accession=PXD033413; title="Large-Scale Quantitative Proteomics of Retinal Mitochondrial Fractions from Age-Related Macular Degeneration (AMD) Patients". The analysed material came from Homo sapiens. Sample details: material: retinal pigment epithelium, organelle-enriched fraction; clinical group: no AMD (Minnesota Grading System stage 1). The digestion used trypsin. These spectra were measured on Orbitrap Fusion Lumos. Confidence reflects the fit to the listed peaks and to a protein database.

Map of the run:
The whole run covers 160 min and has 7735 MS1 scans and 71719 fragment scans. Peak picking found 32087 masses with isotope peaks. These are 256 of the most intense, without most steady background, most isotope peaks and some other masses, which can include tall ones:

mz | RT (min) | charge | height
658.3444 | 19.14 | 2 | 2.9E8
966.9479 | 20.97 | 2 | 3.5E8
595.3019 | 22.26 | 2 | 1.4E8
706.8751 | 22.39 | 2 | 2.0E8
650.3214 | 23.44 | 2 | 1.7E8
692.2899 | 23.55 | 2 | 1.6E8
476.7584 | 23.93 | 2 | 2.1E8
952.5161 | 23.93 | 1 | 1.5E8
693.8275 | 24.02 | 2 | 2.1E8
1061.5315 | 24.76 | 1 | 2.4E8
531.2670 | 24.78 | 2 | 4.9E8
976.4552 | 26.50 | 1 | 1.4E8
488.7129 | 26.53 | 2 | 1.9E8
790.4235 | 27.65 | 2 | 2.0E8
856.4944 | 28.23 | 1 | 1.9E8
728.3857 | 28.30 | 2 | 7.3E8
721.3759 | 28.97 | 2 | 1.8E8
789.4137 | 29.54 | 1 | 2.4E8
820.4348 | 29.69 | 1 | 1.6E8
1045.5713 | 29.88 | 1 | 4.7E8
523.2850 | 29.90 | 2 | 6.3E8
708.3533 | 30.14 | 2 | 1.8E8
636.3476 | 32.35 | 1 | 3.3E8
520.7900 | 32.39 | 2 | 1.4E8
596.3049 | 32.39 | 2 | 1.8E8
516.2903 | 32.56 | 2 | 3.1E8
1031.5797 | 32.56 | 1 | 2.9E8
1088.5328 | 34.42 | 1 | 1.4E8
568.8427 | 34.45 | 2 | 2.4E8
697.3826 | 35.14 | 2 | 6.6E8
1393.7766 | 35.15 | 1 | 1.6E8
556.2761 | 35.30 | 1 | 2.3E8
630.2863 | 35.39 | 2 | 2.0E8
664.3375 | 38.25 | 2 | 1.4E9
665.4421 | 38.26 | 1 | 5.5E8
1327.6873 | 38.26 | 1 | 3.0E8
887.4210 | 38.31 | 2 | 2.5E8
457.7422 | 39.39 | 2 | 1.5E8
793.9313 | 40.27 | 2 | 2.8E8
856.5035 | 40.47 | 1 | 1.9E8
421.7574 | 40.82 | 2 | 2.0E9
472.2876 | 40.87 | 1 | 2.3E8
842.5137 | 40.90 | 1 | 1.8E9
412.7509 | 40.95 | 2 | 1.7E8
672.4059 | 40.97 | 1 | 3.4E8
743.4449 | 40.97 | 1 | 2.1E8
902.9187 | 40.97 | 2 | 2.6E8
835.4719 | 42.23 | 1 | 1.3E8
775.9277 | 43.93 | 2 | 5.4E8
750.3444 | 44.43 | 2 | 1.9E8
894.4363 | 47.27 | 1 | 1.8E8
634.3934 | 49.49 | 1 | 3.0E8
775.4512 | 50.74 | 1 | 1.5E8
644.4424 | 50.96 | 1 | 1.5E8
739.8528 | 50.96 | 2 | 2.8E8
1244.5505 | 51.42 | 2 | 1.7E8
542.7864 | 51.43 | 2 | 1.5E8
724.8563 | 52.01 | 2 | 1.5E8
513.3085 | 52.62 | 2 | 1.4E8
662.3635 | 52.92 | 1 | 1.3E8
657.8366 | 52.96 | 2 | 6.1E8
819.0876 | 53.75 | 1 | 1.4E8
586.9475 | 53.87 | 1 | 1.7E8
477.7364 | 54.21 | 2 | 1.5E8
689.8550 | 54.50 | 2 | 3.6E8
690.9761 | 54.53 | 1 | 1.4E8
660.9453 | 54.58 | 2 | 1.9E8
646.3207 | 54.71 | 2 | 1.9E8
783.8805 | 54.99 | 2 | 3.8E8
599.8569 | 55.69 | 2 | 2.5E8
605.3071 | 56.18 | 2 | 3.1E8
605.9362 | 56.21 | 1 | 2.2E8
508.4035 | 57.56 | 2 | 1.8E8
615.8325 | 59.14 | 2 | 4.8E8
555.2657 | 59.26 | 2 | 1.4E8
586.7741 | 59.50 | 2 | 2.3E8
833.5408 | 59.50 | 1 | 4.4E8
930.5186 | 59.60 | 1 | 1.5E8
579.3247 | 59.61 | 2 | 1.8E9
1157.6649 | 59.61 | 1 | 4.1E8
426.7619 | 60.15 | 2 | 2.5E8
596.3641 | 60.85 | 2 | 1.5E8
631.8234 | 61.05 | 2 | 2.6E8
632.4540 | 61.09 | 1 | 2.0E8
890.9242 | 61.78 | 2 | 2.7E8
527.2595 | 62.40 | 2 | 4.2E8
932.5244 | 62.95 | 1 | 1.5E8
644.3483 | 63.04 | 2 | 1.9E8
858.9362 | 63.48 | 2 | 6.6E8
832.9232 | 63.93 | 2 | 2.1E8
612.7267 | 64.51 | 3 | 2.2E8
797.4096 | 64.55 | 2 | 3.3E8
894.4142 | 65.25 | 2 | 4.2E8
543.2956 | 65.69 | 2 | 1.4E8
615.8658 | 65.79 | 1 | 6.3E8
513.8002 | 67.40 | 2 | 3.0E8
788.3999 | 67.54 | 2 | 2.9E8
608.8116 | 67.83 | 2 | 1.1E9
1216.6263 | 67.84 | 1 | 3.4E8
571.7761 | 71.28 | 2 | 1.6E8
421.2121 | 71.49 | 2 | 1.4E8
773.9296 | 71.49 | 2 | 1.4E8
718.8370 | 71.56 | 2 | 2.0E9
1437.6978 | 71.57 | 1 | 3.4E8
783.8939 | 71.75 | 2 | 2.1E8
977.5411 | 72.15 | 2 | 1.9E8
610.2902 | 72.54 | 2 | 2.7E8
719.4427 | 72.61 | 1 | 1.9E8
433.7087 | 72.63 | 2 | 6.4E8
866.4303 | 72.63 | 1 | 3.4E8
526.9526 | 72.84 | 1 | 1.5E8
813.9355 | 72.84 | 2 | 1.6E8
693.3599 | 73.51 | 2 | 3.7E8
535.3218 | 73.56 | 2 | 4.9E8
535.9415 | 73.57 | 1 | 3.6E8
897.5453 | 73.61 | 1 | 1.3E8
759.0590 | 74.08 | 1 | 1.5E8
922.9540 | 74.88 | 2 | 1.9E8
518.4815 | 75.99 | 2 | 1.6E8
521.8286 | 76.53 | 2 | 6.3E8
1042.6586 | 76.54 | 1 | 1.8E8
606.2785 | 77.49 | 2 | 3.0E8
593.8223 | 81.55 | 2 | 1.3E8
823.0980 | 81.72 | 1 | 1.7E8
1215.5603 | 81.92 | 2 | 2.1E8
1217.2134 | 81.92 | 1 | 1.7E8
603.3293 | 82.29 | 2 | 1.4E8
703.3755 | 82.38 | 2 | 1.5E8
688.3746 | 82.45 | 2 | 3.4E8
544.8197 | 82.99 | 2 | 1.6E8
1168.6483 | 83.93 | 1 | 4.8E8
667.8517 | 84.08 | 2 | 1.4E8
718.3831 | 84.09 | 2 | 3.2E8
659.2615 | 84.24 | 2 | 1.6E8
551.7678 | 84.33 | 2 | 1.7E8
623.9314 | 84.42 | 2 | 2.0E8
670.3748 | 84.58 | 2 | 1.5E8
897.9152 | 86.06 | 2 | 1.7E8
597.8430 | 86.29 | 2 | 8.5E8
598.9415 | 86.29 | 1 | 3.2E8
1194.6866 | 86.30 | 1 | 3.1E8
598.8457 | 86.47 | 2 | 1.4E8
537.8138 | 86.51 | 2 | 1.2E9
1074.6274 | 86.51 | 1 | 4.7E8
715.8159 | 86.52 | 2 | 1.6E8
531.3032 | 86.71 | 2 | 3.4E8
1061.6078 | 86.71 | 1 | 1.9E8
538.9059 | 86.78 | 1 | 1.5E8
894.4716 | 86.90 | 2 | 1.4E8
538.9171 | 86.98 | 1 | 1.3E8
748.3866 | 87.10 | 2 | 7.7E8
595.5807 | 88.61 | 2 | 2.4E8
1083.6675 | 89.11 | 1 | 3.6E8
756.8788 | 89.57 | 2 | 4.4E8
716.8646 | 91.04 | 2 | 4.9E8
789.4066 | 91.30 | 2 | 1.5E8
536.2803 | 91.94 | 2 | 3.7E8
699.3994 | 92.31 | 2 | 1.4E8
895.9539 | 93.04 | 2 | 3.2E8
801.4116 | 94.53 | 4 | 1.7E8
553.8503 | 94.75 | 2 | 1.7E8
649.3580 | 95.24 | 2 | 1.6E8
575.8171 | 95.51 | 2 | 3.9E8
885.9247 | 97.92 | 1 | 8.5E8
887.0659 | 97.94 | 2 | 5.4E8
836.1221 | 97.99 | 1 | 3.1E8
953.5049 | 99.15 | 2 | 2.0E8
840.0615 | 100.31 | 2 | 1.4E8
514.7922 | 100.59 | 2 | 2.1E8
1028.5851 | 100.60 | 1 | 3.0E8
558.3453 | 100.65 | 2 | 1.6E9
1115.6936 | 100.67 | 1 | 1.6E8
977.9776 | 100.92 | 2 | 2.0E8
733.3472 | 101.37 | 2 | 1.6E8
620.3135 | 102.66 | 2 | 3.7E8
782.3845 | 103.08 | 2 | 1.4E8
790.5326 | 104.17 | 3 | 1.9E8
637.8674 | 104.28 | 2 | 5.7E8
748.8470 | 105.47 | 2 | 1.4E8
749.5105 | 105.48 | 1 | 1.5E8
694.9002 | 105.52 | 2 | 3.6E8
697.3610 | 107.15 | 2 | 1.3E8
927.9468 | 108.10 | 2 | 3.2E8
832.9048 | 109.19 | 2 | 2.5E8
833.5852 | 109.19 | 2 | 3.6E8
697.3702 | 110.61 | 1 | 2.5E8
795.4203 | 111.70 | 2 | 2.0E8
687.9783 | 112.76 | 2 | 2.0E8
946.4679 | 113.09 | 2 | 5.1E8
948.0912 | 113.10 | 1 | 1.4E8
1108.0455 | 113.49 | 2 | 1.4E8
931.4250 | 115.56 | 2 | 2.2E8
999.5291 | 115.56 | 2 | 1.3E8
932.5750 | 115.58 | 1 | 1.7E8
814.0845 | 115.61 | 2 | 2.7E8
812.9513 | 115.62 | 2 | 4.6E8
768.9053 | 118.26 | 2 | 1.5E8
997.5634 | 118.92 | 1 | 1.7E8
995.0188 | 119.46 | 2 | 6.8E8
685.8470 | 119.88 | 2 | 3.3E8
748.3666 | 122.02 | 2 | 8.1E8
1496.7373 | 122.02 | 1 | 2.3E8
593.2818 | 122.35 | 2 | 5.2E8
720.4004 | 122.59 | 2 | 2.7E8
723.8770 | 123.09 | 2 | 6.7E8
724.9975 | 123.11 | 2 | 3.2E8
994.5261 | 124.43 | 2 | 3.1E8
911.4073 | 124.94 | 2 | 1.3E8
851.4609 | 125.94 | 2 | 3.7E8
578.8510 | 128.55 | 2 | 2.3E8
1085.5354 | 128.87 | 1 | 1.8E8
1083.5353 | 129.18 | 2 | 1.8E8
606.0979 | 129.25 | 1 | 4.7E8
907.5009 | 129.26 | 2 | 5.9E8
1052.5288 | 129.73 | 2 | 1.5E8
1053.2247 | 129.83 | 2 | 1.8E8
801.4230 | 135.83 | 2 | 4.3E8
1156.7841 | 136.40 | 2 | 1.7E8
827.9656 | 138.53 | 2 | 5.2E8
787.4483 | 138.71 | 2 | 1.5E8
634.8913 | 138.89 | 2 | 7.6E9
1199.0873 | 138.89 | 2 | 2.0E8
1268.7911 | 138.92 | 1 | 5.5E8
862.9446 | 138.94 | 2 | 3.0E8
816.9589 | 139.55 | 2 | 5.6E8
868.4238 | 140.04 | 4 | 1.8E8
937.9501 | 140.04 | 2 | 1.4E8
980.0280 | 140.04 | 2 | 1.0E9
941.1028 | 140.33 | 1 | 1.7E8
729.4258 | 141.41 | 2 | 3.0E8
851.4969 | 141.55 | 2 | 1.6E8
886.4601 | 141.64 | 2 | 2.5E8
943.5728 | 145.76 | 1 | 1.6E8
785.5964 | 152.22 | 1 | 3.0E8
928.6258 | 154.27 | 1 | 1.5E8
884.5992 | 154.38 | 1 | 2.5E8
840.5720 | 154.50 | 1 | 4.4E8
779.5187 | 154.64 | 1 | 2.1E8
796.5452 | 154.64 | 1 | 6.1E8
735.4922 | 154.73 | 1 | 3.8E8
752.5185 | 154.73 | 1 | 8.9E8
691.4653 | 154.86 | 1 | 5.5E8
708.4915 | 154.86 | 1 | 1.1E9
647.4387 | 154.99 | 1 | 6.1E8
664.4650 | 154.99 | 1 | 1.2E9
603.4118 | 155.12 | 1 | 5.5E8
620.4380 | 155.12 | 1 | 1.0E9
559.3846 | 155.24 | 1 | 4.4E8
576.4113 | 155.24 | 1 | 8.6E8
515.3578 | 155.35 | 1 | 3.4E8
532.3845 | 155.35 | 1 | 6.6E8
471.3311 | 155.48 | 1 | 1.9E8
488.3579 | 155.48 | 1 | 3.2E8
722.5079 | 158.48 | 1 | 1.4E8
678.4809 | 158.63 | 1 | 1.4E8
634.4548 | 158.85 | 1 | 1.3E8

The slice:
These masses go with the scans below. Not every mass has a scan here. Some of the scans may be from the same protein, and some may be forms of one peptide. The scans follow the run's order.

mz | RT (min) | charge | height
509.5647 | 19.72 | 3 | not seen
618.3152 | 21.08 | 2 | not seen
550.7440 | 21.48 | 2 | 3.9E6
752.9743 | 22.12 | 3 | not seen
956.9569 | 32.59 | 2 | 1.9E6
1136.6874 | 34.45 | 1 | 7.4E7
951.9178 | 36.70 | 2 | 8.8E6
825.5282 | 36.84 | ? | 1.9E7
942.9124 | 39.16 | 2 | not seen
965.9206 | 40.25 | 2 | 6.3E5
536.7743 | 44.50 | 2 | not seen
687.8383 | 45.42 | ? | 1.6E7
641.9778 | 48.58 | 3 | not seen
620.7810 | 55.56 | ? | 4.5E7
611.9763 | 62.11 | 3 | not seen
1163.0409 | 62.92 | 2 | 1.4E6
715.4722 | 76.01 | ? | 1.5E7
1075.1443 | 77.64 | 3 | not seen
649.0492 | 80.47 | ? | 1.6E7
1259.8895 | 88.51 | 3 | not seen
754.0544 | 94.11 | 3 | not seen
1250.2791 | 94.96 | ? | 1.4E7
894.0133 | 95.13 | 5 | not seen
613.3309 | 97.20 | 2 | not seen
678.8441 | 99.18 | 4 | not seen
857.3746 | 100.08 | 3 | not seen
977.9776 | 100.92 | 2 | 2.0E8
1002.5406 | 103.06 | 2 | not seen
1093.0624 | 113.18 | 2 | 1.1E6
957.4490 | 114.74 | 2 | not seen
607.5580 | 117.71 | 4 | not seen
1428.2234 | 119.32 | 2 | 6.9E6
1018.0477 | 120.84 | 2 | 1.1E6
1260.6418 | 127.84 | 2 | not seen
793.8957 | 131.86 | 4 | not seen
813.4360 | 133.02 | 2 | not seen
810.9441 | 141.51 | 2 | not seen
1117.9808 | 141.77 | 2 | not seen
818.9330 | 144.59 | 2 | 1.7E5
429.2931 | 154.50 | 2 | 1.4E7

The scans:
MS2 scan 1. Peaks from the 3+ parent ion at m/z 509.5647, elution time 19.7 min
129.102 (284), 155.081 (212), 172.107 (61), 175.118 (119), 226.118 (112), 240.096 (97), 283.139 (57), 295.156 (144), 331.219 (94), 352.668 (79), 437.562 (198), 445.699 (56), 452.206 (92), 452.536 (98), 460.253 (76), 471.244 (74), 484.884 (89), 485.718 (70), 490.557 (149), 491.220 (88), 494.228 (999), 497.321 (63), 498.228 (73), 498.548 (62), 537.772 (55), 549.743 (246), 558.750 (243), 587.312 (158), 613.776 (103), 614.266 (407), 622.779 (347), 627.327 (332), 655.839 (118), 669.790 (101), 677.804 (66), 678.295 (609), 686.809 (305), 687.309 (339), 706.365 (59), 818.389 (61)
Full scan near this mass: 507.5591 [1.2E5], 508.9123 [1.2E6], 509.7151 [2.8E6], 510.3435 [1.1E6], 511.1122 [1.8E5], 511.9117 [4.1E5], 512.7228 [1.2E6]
Candidate: GPQQEPGEDEERR
Estimated confidence: 0.99
Interpreted peaks:
494.23 → y8++
678.30 → y11-NH3++
614.27 → y10-NH3++
622.78 → y10++
687.31 → y5-NH3
686.81 → y11++
549.74 → y9-H2O++
558.75 → y9++
155.08 → b2
490.56 → y12+++
295.16 → y4++
175.12 → y1
226.12 → internal PQ
613.78 → y10-H2O++
331.22 → y2
352.67 → y5++
485.72 → y8-NH3++
677.80 → y11-H2O++
283.14 → b3
445.70 → y7++

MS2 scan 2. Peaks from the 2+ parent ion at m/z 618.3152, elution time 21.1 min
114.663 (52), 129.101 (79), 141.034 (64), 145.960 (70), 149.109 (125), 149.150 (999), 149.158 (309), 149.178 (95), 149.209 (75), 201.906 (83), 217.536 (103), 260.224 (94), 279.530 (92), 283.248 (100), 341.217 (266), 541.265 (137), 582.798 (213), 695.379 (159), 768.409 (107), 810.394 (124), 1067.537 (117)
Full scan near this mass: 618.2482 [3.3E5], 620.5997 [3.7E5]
Candidate: APEKDPEQPPK
Estimated confidence: 0.99
Interpreted peaks:
341.22 → y3
582.80 → y10++
695.38 → y6
541.27 → b5
810.39 → y7
1067.54 → y9
129.10 → y1-H2O

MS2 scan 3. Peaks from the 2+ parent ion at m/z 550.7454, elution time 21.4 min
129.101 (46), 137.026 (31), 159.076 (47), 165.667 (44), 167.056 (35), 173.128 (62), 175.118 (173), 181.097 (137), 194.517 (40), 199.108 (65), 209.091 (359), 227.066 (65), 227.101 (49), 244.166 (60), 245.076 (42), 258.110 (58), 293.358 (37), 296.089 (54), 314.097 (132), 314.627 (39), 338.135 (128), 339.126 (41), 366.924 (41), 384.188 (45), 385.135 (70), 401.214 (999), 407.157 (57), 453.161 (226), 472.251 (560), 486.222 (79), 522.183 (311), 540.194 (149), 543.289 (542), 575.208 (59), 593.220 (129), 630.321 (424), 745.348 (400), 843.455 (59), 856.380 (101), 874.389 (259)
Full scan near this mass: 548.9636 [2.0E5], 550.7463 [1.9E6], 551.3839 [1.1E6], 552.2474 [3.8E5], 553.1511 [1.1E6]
Candidate: EPEDSAAPER
Estimated confidence: 0.99
Interpreted peaks:
401.21 → y3
472.25 → y4
543.29 → y5
630.32 → y6
745.35 → y7
209.09 → b2-H2O
874.39 → y8
453.16 → b4-H2O
175.12 → y1
540.19 → b5-H2O
338.14 → b3-H2O
856.38 → y8-H2O
486.22 → y9++
199.11 → a2
227.07 → internal ED-H2O
227.10 → b2
159.08 → internal SA
384.19 → y3-NH3
245.08 → internal ED

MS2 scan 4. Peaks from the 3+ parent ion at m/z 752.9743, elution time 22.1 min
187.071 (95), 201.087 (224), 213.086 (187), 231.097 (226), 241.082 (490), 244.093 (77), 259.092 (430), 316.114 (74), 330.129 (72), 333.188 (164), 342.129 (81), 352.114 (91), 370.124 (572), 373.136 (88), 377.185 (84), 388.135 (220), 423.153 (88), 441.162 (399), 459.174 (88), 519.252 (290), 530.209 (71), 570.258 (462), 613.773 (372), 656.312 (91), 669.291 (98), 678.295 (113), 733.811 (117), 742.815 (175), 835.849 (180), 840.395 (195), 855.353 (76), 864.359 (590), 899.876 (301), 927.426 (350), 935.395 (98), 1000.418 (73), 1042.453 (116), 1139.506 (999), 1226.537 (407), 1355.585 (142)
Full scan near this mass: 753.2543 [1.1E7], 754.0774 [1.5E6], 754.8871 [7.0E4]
Candidate: EEEAAGGEEESPDSSPHGEASR
Estimated confidence: 0.99
Interpreted peaks:
1139.51 → y11
864.36 → y17++
370.12 → b3-H2O
241.08 → b2-H2O
570.26 → y11++
259.09 → b2
1226.54 → y12
441.16 → b4-H2O
613.77 → y12++
927.43 → y9
899.88 → y18++
519.25 → y5
231.10 → a2
201.09 → internal EA
388.14 → b3
840.40 → y8
213.09 → internal PD
835.85 → y16++
742.82 → y14++
333.19 → y3
1355.59 → y13
733.81 → y14-H2O++
1042.45 → y10
678.30 → y13++
669.29 → y13-H2O++
935.40 → y19++
187.07 → internal GE
656.31 → y6
373.14 → internal GGEE
459.17 → b4
377.19 → y7++
244.09 → internal GGE
855.35 → y17-H2O++
316.11 → internal GEE
330.13 → internal EEA
530.21 → b5

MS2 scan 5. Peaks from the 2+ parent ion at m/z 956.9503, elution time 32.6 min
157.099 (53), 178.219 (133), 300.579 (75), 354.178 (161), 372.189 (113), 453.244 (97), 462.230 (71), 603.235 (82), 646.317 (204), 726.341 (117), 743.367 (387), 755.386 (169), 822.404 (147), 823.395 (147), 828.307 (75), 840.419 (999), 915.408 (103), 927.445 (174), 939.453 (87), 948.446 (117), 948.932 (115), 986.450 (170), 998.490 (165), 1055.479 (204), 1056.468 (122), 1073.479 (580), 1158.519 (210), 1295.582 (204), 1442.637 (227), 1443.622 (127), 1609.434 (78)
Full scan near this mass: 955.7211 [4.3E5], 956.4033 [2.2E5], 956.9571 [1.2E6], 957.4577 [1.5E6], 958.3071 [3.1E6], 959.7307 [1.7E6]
Candidate: GVNTVFHC[+57.0215]ASPPPSSNNK
Estimated confidence: 0.99
Interpreted peaks:
840.42 → y8
1073.48 → b10
743.37 → y7
1442.64 → y13
1158.52 → y11
1055.48 → b10-H2O
646.32 → y6
1295.58 → y12
927.45 → y9
986.45 → b9
755.39 → b7
998.49 → y10
354.18 → b4-H2O
822.40 → y8-H2O
823.40 → y8-NH3
1056.47 → b10-NH3
948.45 → prec-NH3++
726.34 → b14++
372.19 → b4
915.41 → b8
453.24 → b5-H2O
462.23 → y4
157.10 → b2

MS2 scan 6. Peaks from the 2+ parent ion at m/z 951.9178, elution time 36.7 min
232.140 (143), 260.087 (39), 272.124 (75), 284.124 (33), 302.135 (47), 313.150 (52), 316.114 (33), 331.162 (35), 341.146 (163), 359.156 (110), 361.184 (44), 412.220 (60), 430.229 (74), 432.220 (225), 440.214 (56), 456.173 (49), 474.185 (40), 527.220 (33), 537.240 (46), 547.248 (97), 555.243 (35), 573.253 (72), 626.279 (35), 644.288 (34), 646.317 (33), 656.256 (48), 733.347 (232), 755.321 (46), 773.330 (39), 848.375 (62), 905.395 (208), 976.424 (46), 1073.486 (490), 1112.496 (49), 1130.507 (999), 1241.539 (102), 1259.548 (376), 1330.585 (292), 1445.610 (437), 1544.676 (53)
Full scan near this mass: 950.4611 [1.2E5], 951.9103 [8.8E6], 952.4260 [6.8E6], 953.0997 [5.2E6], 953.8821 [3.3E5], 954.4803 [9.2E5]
Candidate: VGDSVDAEGPAGDSVDAEGR
Estimated confidence: 0.99
Interpreted peaks:
1130.51 → y12
1073.49 → y11
1445.61 → y15
1259.55 → y13
1330.59 → y14
733.35 → y7
432.22 → y4
905.40 → y9
341.15 → b4-H2O
232.14 → y2
359.16 → b4
1241.54 → y13-H2O
547.25 → y5
272.12 → b3
573.25 → b6
848.38 → y8
440.21 → b5-H2O
1544.68 → y16
1112.50 → y12-H2O
302.14 → internal DSV
976.42 → y10
755.32 → b8-H2O
361.18 → y3
260.09 → internal GDS
773.33 → b8
331.16 → a4
555.24 → b6-H2O
626.28 → b7-H2O
644.29 → b7
284.12 → internal EGP
646.32 → y6
316.11 → internal DAE

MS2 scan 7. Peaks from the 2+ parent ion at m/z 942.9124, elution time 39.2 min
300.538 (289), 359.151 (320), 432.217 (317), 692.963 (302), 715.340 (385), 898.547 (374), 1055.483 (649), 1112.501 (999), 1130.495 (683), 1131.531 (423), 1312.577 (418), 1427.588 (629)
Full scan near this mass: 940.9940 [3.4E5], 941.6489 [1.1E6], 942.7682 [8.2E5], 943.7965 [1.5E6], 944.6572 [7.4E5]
Candidate: VGDSVDAEGPAGDSVD[-18.0106]AEGR
Estimated confidence: 0.30
Close rivals: VGDSVDAEGPAGDS[-18.0106]VDAEGR (prob. 0.10)
The fragments leave the site open.
Interpreted peaks (best match):
1112.50 → y12
1055.48 → b12
1427.59 → y15
1312.58 → y14
715.34 → y7
359.15 → b4
432.22 → y4

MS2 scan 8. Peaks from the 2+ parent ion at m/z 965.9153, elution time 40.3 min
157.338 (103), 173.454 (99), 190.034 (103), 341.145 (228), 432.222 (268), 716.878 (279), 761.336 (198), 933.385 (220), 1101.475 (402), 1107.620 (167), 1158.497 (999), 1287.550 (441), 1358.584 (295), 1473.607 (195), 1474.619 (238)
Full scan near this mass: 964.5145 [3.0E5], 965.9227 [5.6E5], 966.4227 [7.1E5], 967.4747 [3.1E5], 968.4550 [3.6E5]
Candidate: VGDSVDAEGPAGDS[+27.9949]VDAEGR
Estimated confidence: 0.40
Interpreted peaks:
1158.50 → y12
1287.55 → y13
1101.48 → y11
1358.58 → y14
432.22 → y4
1474.62 → y15 13C
341.15 → b4-H2O
933.39 → y9
761.34 → y7
1473.61 → y15

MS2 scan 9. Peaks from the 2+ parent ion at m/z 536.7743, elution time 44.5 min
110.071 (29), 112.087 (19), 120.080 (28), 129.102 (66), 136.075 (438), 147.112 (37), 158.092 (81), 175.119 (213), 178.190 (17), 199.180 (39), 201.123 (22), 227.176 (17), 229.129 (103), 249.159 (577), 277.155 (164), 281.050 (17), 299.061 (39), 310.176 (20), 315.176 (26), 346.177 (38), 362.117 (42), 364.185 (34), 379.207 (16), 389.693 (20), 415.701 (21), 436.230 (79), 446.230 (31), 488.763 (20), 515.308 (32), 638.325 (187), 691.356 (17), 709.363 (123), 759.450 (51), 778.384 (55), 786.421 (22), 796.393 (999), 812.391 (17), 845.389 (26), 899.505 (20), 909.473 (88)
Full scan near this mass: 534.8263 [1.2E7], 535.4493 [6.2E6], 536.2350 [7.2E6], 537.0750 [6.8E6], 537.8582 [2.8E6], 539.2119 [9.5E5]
Candidate: YLSATTGFGR
Estimated confidence: 0.99
Interpreted peaks:
796.39 → y8
249.16 → a2
136.08 → imm. Y
175.12 → y1
638.33 → y6
277.16 → b2
709.36 → y7
909.47 → y9
158.09 → y1-NH3
436.23 → y4
778.38 → y8-H2O
346.18 → b3-H2O
364.19 → b3
120.08 → imm. F
201.12 → internal LS
389.69 → y8-H2O++
112.09 → imm. R-NH3
691.36 → y7-H2O
379.21 → y3

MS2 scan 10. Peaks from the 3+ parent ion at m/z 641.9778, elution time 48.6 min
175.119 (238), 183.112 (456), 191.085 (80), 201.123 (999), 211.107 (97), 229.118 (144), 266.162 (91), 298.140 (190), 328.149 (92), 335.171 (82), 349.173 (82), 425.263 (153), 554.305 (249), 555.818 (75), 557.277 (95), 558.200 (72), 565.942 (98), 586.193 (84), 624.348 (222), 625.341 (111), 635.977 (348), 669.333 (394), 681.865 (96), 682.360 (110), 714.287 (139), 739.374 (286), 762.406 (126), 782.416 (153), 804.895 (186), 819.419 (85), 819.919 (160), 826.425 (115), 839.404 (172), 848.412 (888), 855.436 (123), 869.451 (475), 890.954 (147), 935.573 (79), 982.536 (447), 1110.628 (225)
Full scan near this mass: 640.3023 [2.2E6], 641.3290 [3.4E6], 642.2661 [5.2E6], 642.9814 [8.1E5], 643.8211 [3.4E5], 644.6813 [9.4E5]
Candidate: EVSMDDHKLSLDELHR
Estimated confidence: 0.99
Interpreted peaks:
201.12 → a2
848.41 → y14++
869.45 → y7
982.54 → y8
669.33 → y5
635.98 → prec-H2O+++
739.37 → y12++
554.31 → y4
175.12 → y1
1110.63 → y9
624.35 → y10++
298.14 → b3-H2O
804.90 → y13++
839.40 → y14-H2O++
425.26 → y3
782.42 → y6
229.12 → b2
565.94 → y14+++
211.11 → b2-H2O
681.87 → y11++
266.16 → internal HK
335.17 → y5++
555.82 → y9++

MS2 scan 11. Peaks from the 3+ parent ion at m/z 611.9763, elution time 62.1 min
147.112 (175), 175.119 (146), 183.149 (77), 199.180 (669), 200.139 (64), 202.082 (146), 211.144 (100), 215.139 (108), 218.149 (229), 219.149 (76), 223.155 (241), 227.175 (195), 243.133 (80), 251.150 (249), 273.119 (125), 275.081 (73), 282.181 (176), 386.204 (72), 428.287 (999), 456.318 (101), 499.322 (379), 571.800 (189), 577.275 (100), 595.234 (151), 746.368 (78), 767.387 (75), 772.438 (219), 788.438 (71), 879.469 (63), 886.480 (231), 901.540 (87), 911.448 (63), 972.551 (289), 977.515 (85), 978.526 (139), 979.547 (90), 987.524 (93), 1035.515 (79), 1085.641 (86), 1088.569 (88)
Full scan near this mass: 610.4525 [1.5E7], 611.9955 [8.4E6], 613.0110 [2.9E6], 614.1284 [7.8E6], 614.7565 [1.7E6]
Candidate: IISNASC[+57.0215]TTNC[+57.0215]LAPLAK
Estimated confidence: 0.99
Interpreted peaks:
428.29 → y4
199.18 → a2
499.32 → y5
886.48 → y8
218.15 → y2
772.44 → y7
227.18 → b2
282.18 → internal LAP
147.11 → y1
202.08 → internal SN
273.12 → internal SNA
211.14 → internal PL
987.52 → y9
1088.57 → y10
183.15 → internal PL-CO
275.08 → internal NC[+57.0215]
386.20 → internal ISNA
200.14 → y2-H2O

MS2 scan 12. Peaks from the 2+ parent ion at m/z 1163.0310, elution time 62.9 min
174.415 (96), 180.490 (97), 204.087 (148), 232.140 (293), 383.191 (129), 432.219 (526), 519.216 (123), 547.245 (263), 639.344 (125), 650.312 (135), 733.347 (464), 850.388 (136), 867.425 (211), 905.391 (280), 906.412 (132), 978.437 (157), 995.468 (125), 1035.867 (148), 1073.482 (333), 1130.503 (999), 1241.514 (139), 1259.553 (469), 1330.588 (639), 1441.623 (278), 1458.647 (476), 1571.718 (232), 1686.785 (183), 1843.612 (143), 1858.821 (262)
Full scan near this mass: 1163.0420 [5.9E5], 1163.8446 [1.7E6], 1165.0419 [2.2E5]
Candidate: AEGPLGDNIQAEGPAGDSVDAEGR
Estimated confidence: 0.90
Interpreted peaks:
1130.50 → y12
1330.59 → y14
432.22 → y4
1458.65 → y15
1259.55 → y13
733.35 → y7
1073.48 → y11
232.14 → y2
905.39 → y9
1441.62 → y15-NH3
547.25 → y5
1571.72 → y16
867.43 → b9
978.44 → b10-NH3
850.39 → b9-NH3
383.19 → internal PLGD
995.47 → b10

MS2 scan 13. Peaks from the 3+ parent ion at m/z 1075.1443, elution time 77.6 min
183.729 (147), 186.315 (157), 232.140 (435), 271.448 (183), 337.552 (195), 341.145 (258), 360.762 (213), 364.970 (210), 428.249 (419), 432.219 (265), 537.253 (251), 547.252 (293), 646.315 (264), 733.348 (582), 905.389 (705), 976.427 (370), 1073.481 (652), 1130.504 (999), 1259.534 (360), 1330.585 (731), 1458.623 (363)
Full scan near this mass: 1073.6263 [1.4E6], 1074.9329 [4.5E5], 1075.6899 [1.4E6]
Relative to scan 12, the neutral mass is about 898.36 Da heavier. Recurring here: scan 12's y5, y7, y9, y11, y12, y13, y14 and y15.
Candidate: AEGPAGDSVDAEGPLGDNIQAEGPAGDSVDAEGR
Estimated confidence: 0.90
Interpreted peaks:
1130.50 → y12
1330.59 → y14
905.39 → y9
1073.48 → y11
733.35 → y7
232.14 → y2
976.43 → y10
1458.62 → y15
1259.53 → y13
547.25 → y5
432.22 → y4
646.32 → y6
341.15 → internal PAGD
537.25 → y11++

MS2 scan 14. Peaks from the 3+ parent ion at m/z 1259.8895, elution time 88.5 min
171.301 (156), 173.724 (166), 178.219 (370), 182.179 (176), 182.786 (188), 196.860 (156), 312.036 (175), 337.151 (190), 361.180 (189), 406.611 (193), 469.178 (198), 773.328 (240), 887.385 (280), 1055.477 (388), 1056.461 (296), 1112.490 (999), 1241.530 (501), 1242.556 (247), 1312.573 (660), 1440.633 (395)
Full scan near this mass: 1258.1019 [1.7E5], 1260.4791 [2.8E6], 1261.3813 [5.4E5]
Candidate: VGDSVDAEGPAGDSVDAEGPLGDNIQAEGPAGD[-18.0106]SVDAEGR
Estimated confidence: 0.15
Close rivals: VGDSVDAEGPAGDSVDAEGPLGDNIQAEGPAGDSVD[-18.0106]AEGR (prob. 0.15); VGDSVDAEGPAGDSVDAEGPLGDNIQAEGPAGDS[-18.0106]VDAEGR (prob. 0.05)
The fragments leave the site open.
Interpreted peaks (best match):
1112.49 → y12
1312.57 → y14
1241.53 → y13
1440.63 → y15
1055.48 → b12
887.39 → y9
773.33 → b8
361.18 → y3

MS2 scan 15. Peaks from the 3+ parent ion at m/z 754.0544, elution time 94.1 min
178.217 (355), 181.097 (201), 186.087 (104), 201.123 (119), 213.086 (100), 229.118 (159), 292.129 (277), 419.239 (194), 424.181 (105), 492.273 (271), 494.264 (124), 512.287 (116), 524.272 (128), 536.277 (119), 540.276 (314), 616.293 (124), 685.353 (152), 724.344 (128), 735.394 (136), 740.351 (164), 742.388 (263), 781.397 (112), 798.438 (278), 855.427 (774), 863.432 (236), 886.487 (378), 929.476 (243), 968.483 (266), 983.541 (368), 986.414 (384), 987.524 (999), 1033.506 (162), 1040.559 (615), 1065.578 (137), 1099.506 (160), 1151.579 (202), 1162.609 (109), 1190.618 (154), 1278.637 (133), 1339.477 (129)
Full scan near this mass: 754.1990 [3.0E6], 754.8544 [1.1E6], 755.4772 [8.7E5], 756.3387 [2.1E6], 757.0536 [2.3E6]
Candidate: GSKSPDLLMYQGPPDTAEIIK
Estimated confidence: 0.90
Interpreted peaks:
1040.56 → y10
886.49 → y8
983.54 → y9
798.44 → b8
492.27 → y9++
929.48 → b9
685.35 → b7

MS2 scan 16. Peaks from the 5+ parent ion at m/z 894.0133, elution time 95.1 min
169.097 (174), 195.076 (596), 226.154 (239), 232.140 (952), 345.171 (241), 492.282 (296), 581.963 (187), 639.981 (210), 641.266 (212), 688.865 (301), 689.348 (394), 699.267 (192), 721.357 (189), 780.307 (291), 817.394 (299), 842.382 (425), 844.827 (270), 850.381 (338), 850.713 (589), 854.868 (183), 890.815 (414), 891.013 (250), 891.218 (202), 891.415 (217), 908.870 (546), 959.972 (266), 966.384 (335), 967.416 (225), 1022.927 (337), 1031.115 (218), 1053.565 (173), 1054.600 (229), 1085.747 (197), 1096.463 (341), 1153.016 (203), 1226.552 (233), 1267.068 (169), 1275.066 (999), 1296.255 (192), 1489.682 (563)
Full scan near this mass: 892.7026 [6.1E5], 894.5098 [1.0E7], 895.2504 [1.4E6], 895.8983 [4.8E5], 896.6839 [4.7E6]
Candidate: KPALTAIEGTAHGEPC[+57.0215]HFPFLFLDKEYDEC[+57.0215]TSDGREDGR
Estimated confidence: 0.90
Interpreted peaks:
1275.07 → y21++
232.14 → y2
850.71 → y21+++ 13C
908.87 → y15++
1096.46 → y18++
850.38 → y21+++
1022.93 → y17++
966.38 → y16++
688.87 → b14++
817.39 → b16++
780.31 → y13++
844.83 → y14++
345.17 → y6++
226.15 → b2
1226.55 → y20++
641.27 → y11++
639.98 → b18+++
1153.02 → y19++
721.36 → b20+++
169.10 → internal PA

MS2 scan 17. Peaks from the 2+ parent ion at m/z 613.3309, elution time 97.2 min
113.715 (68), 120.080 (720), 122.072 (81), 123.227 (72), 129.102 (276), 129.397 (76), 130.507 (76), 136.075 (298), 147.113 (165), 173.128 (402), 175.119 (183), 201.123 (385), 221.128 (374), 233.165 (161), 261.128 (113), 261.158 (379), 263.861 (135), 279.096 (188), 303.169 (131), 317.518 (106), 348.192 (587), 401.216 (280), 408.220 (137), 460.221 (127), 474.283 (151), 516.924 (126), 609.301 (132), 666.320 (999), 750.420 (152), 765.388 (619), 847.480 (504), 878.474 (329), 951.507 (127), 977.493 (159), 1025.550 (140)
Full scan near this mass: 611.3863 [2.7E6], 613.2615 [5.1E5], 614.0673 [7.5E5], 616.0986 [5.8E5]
Candidate: SLFLVGSGGFGGK
Estimated confidence: 0.99
Interpreted peaks:
666.32 → y8
120.08 → imm. F
765.39 → y9
348.19 → b3
173.13 → a2
201.12 → b2
261.16 → y3
878.47 → y10
129.10 → y1-H2O
147.11 → y1
1025.55 → y11
408.22 → y4
609.30 → y7

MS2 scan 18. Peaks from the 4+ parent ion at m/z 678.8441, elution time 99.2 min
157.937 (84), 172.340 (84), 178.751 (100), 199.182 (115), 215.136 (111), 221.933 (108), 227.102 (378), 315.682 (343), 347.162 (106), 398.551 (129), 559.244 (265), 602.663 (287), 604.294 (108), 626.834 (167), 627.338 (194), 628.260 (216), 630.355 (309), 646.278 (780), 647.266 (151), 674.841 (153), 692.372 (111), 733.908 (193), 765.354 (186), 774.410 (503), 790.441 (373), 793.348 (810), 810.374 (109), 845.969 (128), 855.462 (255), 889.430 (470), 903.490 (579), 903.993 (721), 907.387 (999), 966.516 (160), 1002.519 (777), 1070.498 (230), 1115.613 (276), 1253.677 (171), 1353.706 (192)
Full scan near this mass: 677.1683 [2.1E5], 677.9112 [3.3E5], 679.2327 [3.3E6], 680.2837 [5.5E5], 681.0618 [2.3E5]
Candidate: ERDSASFNPELLTHILDGSPEKTR
Estimated confidence: 0.99
Interpreted peaks:
907.39 → b8
793.35 → b7
646.28 → b6
1002.52 → y9
903.99 → y16++ 13C
903.49 → y16++
774.41 → y7
889.43 → y8
227.10 → internal PE
790.44 → y14++
315.68 → y5++
630.36 → y5
602.66 → y16+++
1115.61 → y10
559.24 → b5
628.26 → b6-H2O
627.34 → y11++ 13C
733.91 → y13++
1353.71 → y12
765.35 → a7
626.83 → y11++

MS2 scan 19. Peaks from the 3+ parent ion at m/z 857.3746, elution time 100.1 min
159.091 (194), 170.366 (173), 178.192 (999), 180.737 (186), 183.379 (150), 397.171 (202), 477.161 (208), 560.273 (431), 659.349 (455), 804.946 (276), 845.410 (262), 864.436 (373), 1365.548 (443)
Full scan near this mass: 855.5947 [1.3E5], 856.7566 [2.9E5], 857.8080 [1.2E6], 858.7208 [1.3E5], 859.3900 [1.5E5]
Candidate: [-17.0265]-QQNTC[+57.0215]HQQLEDLC[+57.0215]SWVGQAER
Estimated confidence: 0.60
Interpreted peaks:
659.35 → y6
1365.55 → b11
560.27 → y5
845.41 → y7
159.09 → imm. W

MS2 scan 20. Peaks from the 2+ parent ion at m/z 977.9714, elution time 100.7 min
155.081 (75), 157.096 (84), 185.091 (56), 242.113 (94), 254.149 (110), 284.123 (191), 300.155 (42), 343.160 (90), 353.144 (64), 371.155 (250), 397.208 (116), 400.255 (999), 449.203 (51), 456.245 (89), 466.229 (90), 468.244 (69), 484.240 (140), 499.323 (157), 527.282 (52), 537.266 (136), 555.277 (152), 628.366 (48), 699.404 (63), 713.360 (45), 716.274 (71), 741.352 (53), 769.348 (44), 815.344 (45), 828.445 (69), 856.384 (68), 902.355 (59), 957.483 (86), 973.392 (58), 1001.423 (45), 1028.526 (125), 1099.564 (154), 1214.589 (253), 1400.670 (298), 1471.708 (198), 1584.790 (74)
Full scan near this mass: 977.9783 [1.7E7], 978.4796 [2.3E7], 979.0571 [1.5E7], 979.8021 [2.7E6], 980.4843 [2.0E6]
Candidate: SPGELAWDAAEEAEVPGVK
Estimated confidence: 0.99
Interpreted peaks:
400.26 → y4
1400.67 → y13
1214.59 → y12
371.16 → b4
1471.71 → y14
284.12 → internal PGE
499.32 → y5
1099.56 → y11
555.28 → b6
484.24 → b5
537.27 → b6-H2O
1028.53 → y10
397.21 → internal PGEL
254.15 → internal VPG
242.11 → b3
343.16 → a4
466.23 → b5-H2O
456.25 → a5
957.48 → y9
157.10 → a2
155.08 → internal PG
1584.79 → y15
828.45 → y8
468.24 → internal PGELA
856.38 → b8
353.14 → b4-H2O
699.40 → y7
185.09 → b2
741.35 → b7
527.28 → a6
628.37 → y6
713.36 → a7
300.16 → internal GEL

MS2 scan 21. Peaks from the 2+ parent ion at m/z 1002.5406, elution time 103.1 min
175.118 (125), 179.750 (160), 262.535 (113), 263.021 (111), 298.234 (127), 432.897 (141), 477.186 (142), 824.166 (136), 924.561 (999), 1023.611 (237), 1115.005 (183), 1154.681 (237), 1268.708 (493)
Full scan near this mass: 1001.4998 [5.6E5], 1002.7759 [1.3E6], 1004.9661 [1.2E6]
Candidate: IMESFKNMVPQQALVIR
Estimated confidence: 0.90
Interpreted peaks:
924.56 → y8
1268.71 → y11
1154.68 → y10
1023.61 → y9
175.12 → y1

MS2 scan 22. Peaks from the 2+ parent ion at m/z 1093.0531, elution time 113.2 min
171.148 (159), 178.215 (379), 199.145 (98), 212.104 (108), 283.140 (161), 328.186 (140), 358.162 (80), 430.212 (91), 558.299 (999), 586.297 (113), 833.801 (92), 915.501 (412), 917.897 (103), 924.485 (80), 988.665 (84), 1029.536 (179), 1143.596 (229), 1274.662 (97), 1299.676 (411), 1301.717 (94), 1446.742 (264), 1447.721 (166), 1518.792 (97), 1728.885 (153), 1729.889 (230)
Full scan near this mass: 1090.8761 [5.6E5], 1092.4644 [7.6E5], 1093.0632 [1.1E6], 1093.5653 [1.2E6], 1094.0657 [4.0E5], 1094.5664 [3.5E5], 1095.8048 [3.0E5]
Candidate: VVEEPNAFGVNNPFLPQASR
Estimated confidence: 0.90
Interpreted peaks:
558.30 → y5
915.50 → y8
1299.68 → y12
1446.74 → y13
1729.89 → y16 13C
1143.60 → y10
1029.54 → y9
283.14 → internal PNA
171.15 → a2
1728.89 → y16
328.19 → b3
586.30 → internal PNAFGV
212.10 → internal PN
199.15 → b2
358.16 → internal VEE

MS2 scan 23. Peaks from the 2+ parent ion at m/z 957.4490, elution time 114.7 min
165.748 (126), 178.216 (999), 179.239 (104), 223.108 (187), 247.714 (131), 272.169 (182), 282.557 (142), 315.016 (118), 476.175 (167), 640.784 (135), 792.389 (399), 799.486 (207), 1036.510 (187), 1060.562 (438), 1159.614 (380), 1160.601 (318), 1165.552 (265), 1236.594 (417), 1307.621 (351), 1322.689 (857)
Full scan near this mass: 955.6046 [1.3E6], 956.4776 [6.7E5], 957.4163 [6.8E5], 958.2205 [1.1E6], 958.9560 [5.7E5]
Candidate: SYENLAAEIMPVEYRE
Estimated confidence: 0.90
Interpreted peaks:
1236.59 → y10
792.39 → y6
1307.62 → y11
1165.55 → y9
1036.51 → y8
223.11 → a2
476.18 → b4-H2O

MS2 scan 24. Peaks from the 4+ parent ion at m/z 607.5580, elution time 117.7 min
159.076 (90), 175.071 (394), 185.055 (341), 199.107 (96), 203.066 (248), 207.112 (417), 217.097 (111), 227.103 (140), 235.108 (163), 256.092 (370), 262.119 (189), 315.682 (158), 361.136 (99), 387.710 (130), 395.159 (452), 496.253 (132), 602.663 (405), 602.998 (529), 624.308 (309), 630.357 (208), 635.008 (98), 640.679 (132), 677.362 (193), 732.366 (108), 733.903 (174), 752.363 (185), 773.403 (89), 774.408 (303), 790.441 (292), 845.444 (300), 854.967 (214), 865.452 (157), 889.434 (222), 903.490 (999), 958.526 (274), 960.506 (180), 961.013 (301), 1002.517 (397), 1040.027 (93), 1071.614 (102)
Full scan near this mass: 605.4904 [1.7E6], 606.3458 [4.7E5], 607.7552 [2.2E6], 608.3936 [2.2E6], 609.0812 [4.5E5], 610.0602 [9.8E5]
Relative to scan 18, this peptide measures about 285.14 Da lighter. Shared peaks include scan 18's y5++, y7, y8, y9, y13++, y14++, y16++ and y16+++. Shifted by that mass: scan 18's b6 to 361.14 (b4 here).
Candidate: DSASFNPELLTHILDGSPEKTR
Estimated confidence: 0.99
Interpreted peaks:
903.49 → y16++
603.00 → y16+++ 13C
207.11 → internal SF-CO
602.66 → y16+++
1002.52 → y9
175.07 → a2
256.09 → b3-H2O
185.06 → b2-H2O
774.41 → y7
961.01 → y17++ 13C
790.44 → y14++
203.07 → b2
889.43 → y8
854.97 → y15++
630.36 → y5
677.36 → y12++
262.12 → internal FN
960.51 → y17++
733.90 → y13++
235.11 → internal SF
315.68 → y5++
227.10 → internal PE
640.68 → y17+++
387.71 → y7++
217.10 → internal SF-H2O
361.14 → b4
199.11 → internal PE-CO
159.08 → internal SA
Likely interfering peptide: KLEMTELLLQQFSSR, charge 3, m/z 608.33; its peaks: y4 496.25, y5 624.31, y6 752.36, b7 845.44, y7 865.45, b8 958.53, b9 1071.61

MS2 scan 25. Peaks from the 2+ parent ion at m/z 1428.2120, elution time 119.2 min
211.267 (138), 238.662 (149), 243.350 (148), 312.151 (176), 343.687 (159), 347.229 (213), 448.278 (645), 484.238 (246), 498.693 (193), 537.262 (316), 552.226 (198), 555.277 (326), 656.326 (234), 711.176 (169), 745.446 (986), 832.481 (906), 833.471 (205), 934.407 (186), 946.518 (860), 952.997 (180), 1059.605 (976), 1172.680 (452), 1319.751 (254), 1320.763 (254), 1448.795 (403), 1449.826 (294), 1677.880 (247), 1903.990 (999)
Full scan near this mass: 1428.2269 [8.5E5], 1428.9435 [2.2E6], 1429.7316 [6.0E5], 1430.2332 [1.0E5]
Candidate: GLETTATYDPETQEFILNSPTVTSIK
Estimated confidence: 0.90
Interpreted peaks:
1903.99 → y17
745.45 → y7
1059.61 → y10
832.48 → y8
946.52 → y9
448.28 → y4
1172.68 → y11
1448.80 → y13
555.28 → b6-H2O
1319.75 → y12
1320.76 → y12 13C
1677.88 → y15
484.24 → b5-H2O
656.33 → b7-H2O
347.23 → y3
934.41 → b9-H2O

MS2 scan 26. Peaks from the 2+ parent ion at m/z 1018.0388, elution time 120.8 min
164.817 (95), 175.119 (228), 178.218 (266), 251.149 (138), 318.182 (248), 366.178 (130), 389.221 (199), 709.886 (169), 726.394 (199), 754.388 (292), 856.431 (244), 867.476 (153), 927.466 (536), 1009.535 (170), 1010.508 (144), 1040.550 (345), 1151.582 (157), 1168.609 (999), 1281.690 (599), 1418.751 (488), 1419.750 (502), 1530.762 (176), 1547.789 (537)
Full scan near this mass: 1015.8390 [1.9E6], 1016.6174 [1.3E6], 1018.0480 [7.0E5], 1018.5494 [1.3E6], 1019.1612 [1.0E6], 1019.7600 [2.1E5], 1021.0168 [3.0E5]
Candidate: LFGAVEHLQLANSYGLFR
Estimated confidence: 0.99
Interpreted peaks:
1168.61 → y10
1281.69 → y11
1547.79 → y13
927.47 → y8
1419.75 → y12 13C
1418.75 → y12
1040.55 → y9
754.39 → b7
318.18 → b3
856.43 → y7
175.12 → y1
726.39 → a7
389.22 → b4
1530.76 → y13-NH3
1009.54 → prec-NH3++
709.89 → y12++
1151.58 → y10-NH3
867.48 → b8
251.15 → internal HL
366.18 → internal VEH

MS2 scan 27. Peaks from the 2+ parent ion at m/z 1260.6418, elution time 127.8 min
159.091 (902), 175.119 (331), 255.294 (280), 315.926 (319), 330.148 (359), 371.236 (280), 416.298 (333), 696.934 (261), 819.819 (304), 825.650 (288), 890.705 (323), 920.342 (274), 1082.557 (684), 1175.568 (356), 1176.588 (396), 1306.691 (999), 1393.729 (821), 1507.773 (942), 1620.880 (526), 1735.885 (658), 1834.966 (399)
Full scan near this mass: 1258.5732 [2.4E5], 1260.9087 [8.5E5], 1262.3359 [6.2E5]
Candidate: AVWPTMVDINSPESLTEAYKLR
Estimated confidence: 0.90
Interpreted peaks:
1306.69 → y11
1507.77 → y13
159.09 → imm. W
1393.73 → y12
1082.56 → y19++
1735.89 → y15
1620.88 → y14
1834.97 → y16
330.15 → internal PTM
1175.57 → y20++
416.30 → y3
175.12 → y1

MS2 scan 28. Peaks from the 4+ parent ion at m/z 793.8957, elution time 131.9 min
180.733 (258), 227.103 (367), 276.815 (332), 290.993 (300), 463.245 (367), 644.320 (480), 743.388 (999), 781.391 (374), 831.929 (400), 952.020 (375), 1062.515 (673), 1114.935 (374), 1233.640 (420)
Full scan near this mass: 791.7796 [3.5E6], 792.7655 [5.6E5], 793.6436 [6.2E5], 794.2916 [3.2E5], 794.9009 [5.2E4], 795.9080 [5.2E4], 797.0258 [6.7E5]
Candidate: NRFPEVPEAAC[+57.0215]QLVSLEGLSLYHNC[+57.0215]LR
Estimated confidence: 0.60
Interpreted peaks:
743.39 → b6
1062.52 → y8
644.32 → b5
781.39 → y13++
227.10 → internal PE

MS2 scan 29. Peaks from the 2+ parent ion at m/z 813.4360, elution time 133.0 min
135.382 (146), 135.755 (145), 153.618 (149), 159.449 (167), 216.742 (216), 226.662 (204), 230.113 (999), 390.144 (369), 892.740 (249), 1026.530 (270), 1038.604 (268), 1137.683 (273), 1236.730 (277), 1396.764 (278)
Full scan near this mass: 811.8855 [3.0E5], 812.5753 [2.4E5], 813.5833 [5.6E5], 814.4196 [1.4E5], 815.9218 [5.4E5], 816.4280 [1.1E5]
Candidate: RVEDILQALVVC[+57.0215]PN
Estimated confidence: 0.90
Interpreted peaks:
230.11 → y2
390.14 → y3
1396.76 → b12
1236.73 → b11
1038.60 → b9

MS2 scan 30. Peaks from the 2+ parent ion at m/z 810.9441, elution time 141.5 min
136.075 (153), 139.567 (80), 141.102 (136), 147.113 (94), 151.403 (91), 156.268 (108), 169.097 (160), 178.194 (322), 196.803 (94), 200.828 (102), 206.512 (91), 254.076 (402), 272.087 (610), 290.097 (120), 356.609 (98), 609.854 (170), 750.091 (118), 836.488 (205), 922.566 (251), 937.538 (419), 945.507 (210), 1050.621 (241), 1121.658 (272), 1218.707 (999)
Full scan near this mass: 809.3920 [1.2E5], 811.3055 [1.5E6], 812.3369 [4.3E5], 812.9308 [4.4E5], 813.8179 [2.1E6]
Candidate: DSSLPALTSSALAFLK
Estimated confidence: 0.90
Interpreted peaks:
1218.71 → y12
272.09 → b3-H2O
937.54 → y9
1121.66 → y11
1050.62 → y10
836.49 → y8
609.85 → y12++
169.10 → internal PA
141.10 → internal PA-CO
290.10 → b3
147.11 → y1

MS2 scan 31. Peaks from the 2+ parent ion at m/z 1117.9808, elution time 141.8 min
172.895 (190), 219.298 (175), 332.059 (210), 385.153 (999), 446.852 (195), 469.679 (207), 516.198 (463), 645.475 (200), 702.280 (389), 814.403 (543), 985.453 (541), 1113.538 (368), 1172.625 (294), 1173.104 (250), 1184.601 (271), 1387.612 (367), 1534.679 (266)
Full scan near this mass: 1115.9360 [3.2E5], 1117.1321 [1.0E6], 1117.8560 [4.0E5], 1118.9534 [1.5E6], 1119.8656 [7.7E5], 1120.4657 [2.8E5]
Candidate: C[+57.0215]IQ[-17.0265]MWFDSAQGNPNEEVAR
Estimated confidence: 0.40
Interpreted peaks:
385.15 → b3
814.40 → y7
985.45 → y9
516.20 → b4
702.28 → b5
1113.54 → y10

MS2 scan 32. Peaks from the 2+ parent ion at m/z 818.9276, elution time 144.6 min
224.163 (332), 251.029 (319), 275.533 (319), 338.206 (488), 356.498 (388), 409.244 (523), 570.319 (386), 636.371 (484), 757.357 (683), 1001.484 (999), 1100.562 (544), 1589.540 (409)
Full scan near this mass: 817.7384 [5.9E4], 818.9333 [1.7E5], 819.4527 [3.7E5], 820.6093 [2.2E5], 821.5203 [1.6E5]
Candidate: [-17.0265]-QLIAQVMLYSQGFR
Estimated confidence: 0.90
Interpreted peaks:
1001.48 → y8
757.36 → y6
1100.56 → y9
409.24 → b4
338.21 → b3
636.37 → b6

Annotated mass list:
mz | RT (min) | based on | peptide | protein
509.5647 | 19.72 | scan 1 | GPQQEPGEDEERR | CLIC6
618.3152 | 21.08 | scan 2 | APEKDPEQPPK | SNX19
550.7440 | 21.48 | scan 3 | EPEDSAAPER | CLIC6
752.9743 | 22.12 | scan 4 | EEEAAGGEEESPDSSPHGEASR | CLIC6
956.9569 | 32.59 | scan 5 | GVNTVFHC[+57.0215]ASPPPSSNNK | NSDHL
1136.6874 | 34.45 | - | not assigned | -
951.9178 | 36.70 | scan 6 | VGDSVDAEGPAGDSVDAEGR | CLIC6
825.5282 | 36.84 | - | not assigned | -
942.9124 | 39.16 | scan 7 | VGDSVDAEGPAGDSVD[-18.0106]AEGR (only a guess) | CLIC6, if the peptide is right
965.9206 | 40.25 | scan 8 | VGDSVDAEGPAGDS[+27.9949]VDAEGR (only a guess) | CLIC6, if the peptide is right
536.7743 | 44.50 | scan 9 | YLSATTGFGR | HSD17B7
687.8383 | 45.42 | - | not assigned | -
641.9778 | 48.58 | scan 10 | EVSMDDHKLSLDELHR | ATP1A1
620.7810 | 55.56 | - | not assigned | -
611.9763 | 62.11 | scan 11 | IISNASC[+57.0215]TTNC[+57.0215]LAPLAK | GAPDH
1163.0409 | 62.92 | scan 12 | AEGPLGDNIQAEGPAGDSVDAEGR | CLIC6
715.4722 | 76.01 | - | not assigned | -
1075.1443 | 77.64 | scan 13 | AEGPAGDSVDAEGPLGDNIQAEGPAGDSVDAEGR | CLIC6
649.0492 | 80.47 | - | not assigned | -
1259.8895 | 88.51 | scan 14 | VGDSVDAEGPAGDSVDAEGPLGDNIQAEGPAGD[-18.0106]SVDAEGR (only a guess) | CLIC6, if the peptide is right
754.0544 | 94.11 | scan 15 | GSKSPDLLMYQGPPDTAEIIK | KGD4
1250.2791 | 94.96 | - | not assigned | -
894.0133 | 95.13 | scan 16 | KPALTAIEGTAHGEPC[+57.0215]HFPFLFLDKEYDEC[+57.0215]TSDGREDGR | SEL1L
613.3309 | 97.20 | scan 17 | SLFLVGSGGFGGK | HSD17B4
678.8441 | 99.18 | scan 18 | ERDSASFNPELLTHILDGSPEKTR | ACOX1
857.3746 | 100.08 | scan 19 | [-17.0265]-QQNTC[+57.0215]HQQLEDLC[+57.0215]SWVGQAER (uncertain) | MACF1, if the peptide is right
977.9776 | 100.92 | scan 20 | SPGELAWDAAEEAEVPGVK | CLIC6
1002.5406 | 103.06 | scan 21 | IMESFKNMVPQQALVIR | ATP1A1 (or a close relative)
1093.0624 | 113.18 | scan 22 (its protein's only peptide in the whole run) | VVEEPNAFGVNNPFLPQASR | GNPTG (rests on one peptide)
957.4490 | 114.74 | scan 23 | SYENLAAEIMPVEYRE | HOOK1
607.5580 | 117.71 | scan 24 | DSASFNPELLTHILDGSPEKTR | ACOX1
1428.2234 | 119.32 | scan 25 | GLETTATYDPETQEFILNSPTVTSIK | ACOX1
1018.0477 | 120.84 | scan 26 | LFGAVEHLQLANSYGLFR | LMF2
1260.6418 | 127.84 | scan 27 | AVWPTMVDINSPESLTEAYKLR | ACOX1
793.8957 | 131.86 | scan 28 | NRFPEVPEAAC[+57.0215]QLVSLEGLSLYHNC[+57.0215]LR (uncertain) | LRCH4, if the peptide is right
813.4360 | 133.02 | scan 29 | RVEDILQALVVC[+57.0215]PN | ZFYVE26
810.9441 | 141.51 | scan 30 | DSSLPALTSSALAFLK | ZFYVE26
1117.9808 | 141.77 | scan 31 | C[+57.0215]IQ[-17.0265]MWFDSAQGNPNEEVAR (only a guess) | FOLR2, if the peptide is right
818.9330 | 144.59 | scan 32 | [-17.0265]-QLIAQVMLYSQGFR | DYNC1H1
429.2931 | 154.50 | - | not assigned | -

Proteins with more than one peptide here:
- Scans 1, 3, 4, 6, 12, 13 and 20: 7 peptides of Chloride intracellular channel protein 6 (CLIC6, Q96NY7). These scans cover residues 128-137, 192-245, 322-340, 362-374 and 383-404 of its 704 residues. Scans 7, 8 and 14 may belong here too.
- Scans 10 and 21: 2 peptides of Sodium/potassium-transporting ATPase subunit alpha-1 (ATP1A1, P05023). These scans cover residues 38-53 and 157-173 of its 1023 residues. 1 of the peptides could also come from a close relative.
- Scans 18, 24, 25 and 27: 4 peptides of Peroxisomal acyl-coenzyme A oxidase 1 (ACOX1, Q15067). These scans cover residues 8-31, 149-174 and 469-490 of its 660 residues.
- Scans 29 and 30: 2 peptides of Zinc finger FYVE domain-containing protein 26 (ZFYVE26, Q68DK2). These scans cover residues 49-62 and 1294-1309 of its 2539 residues.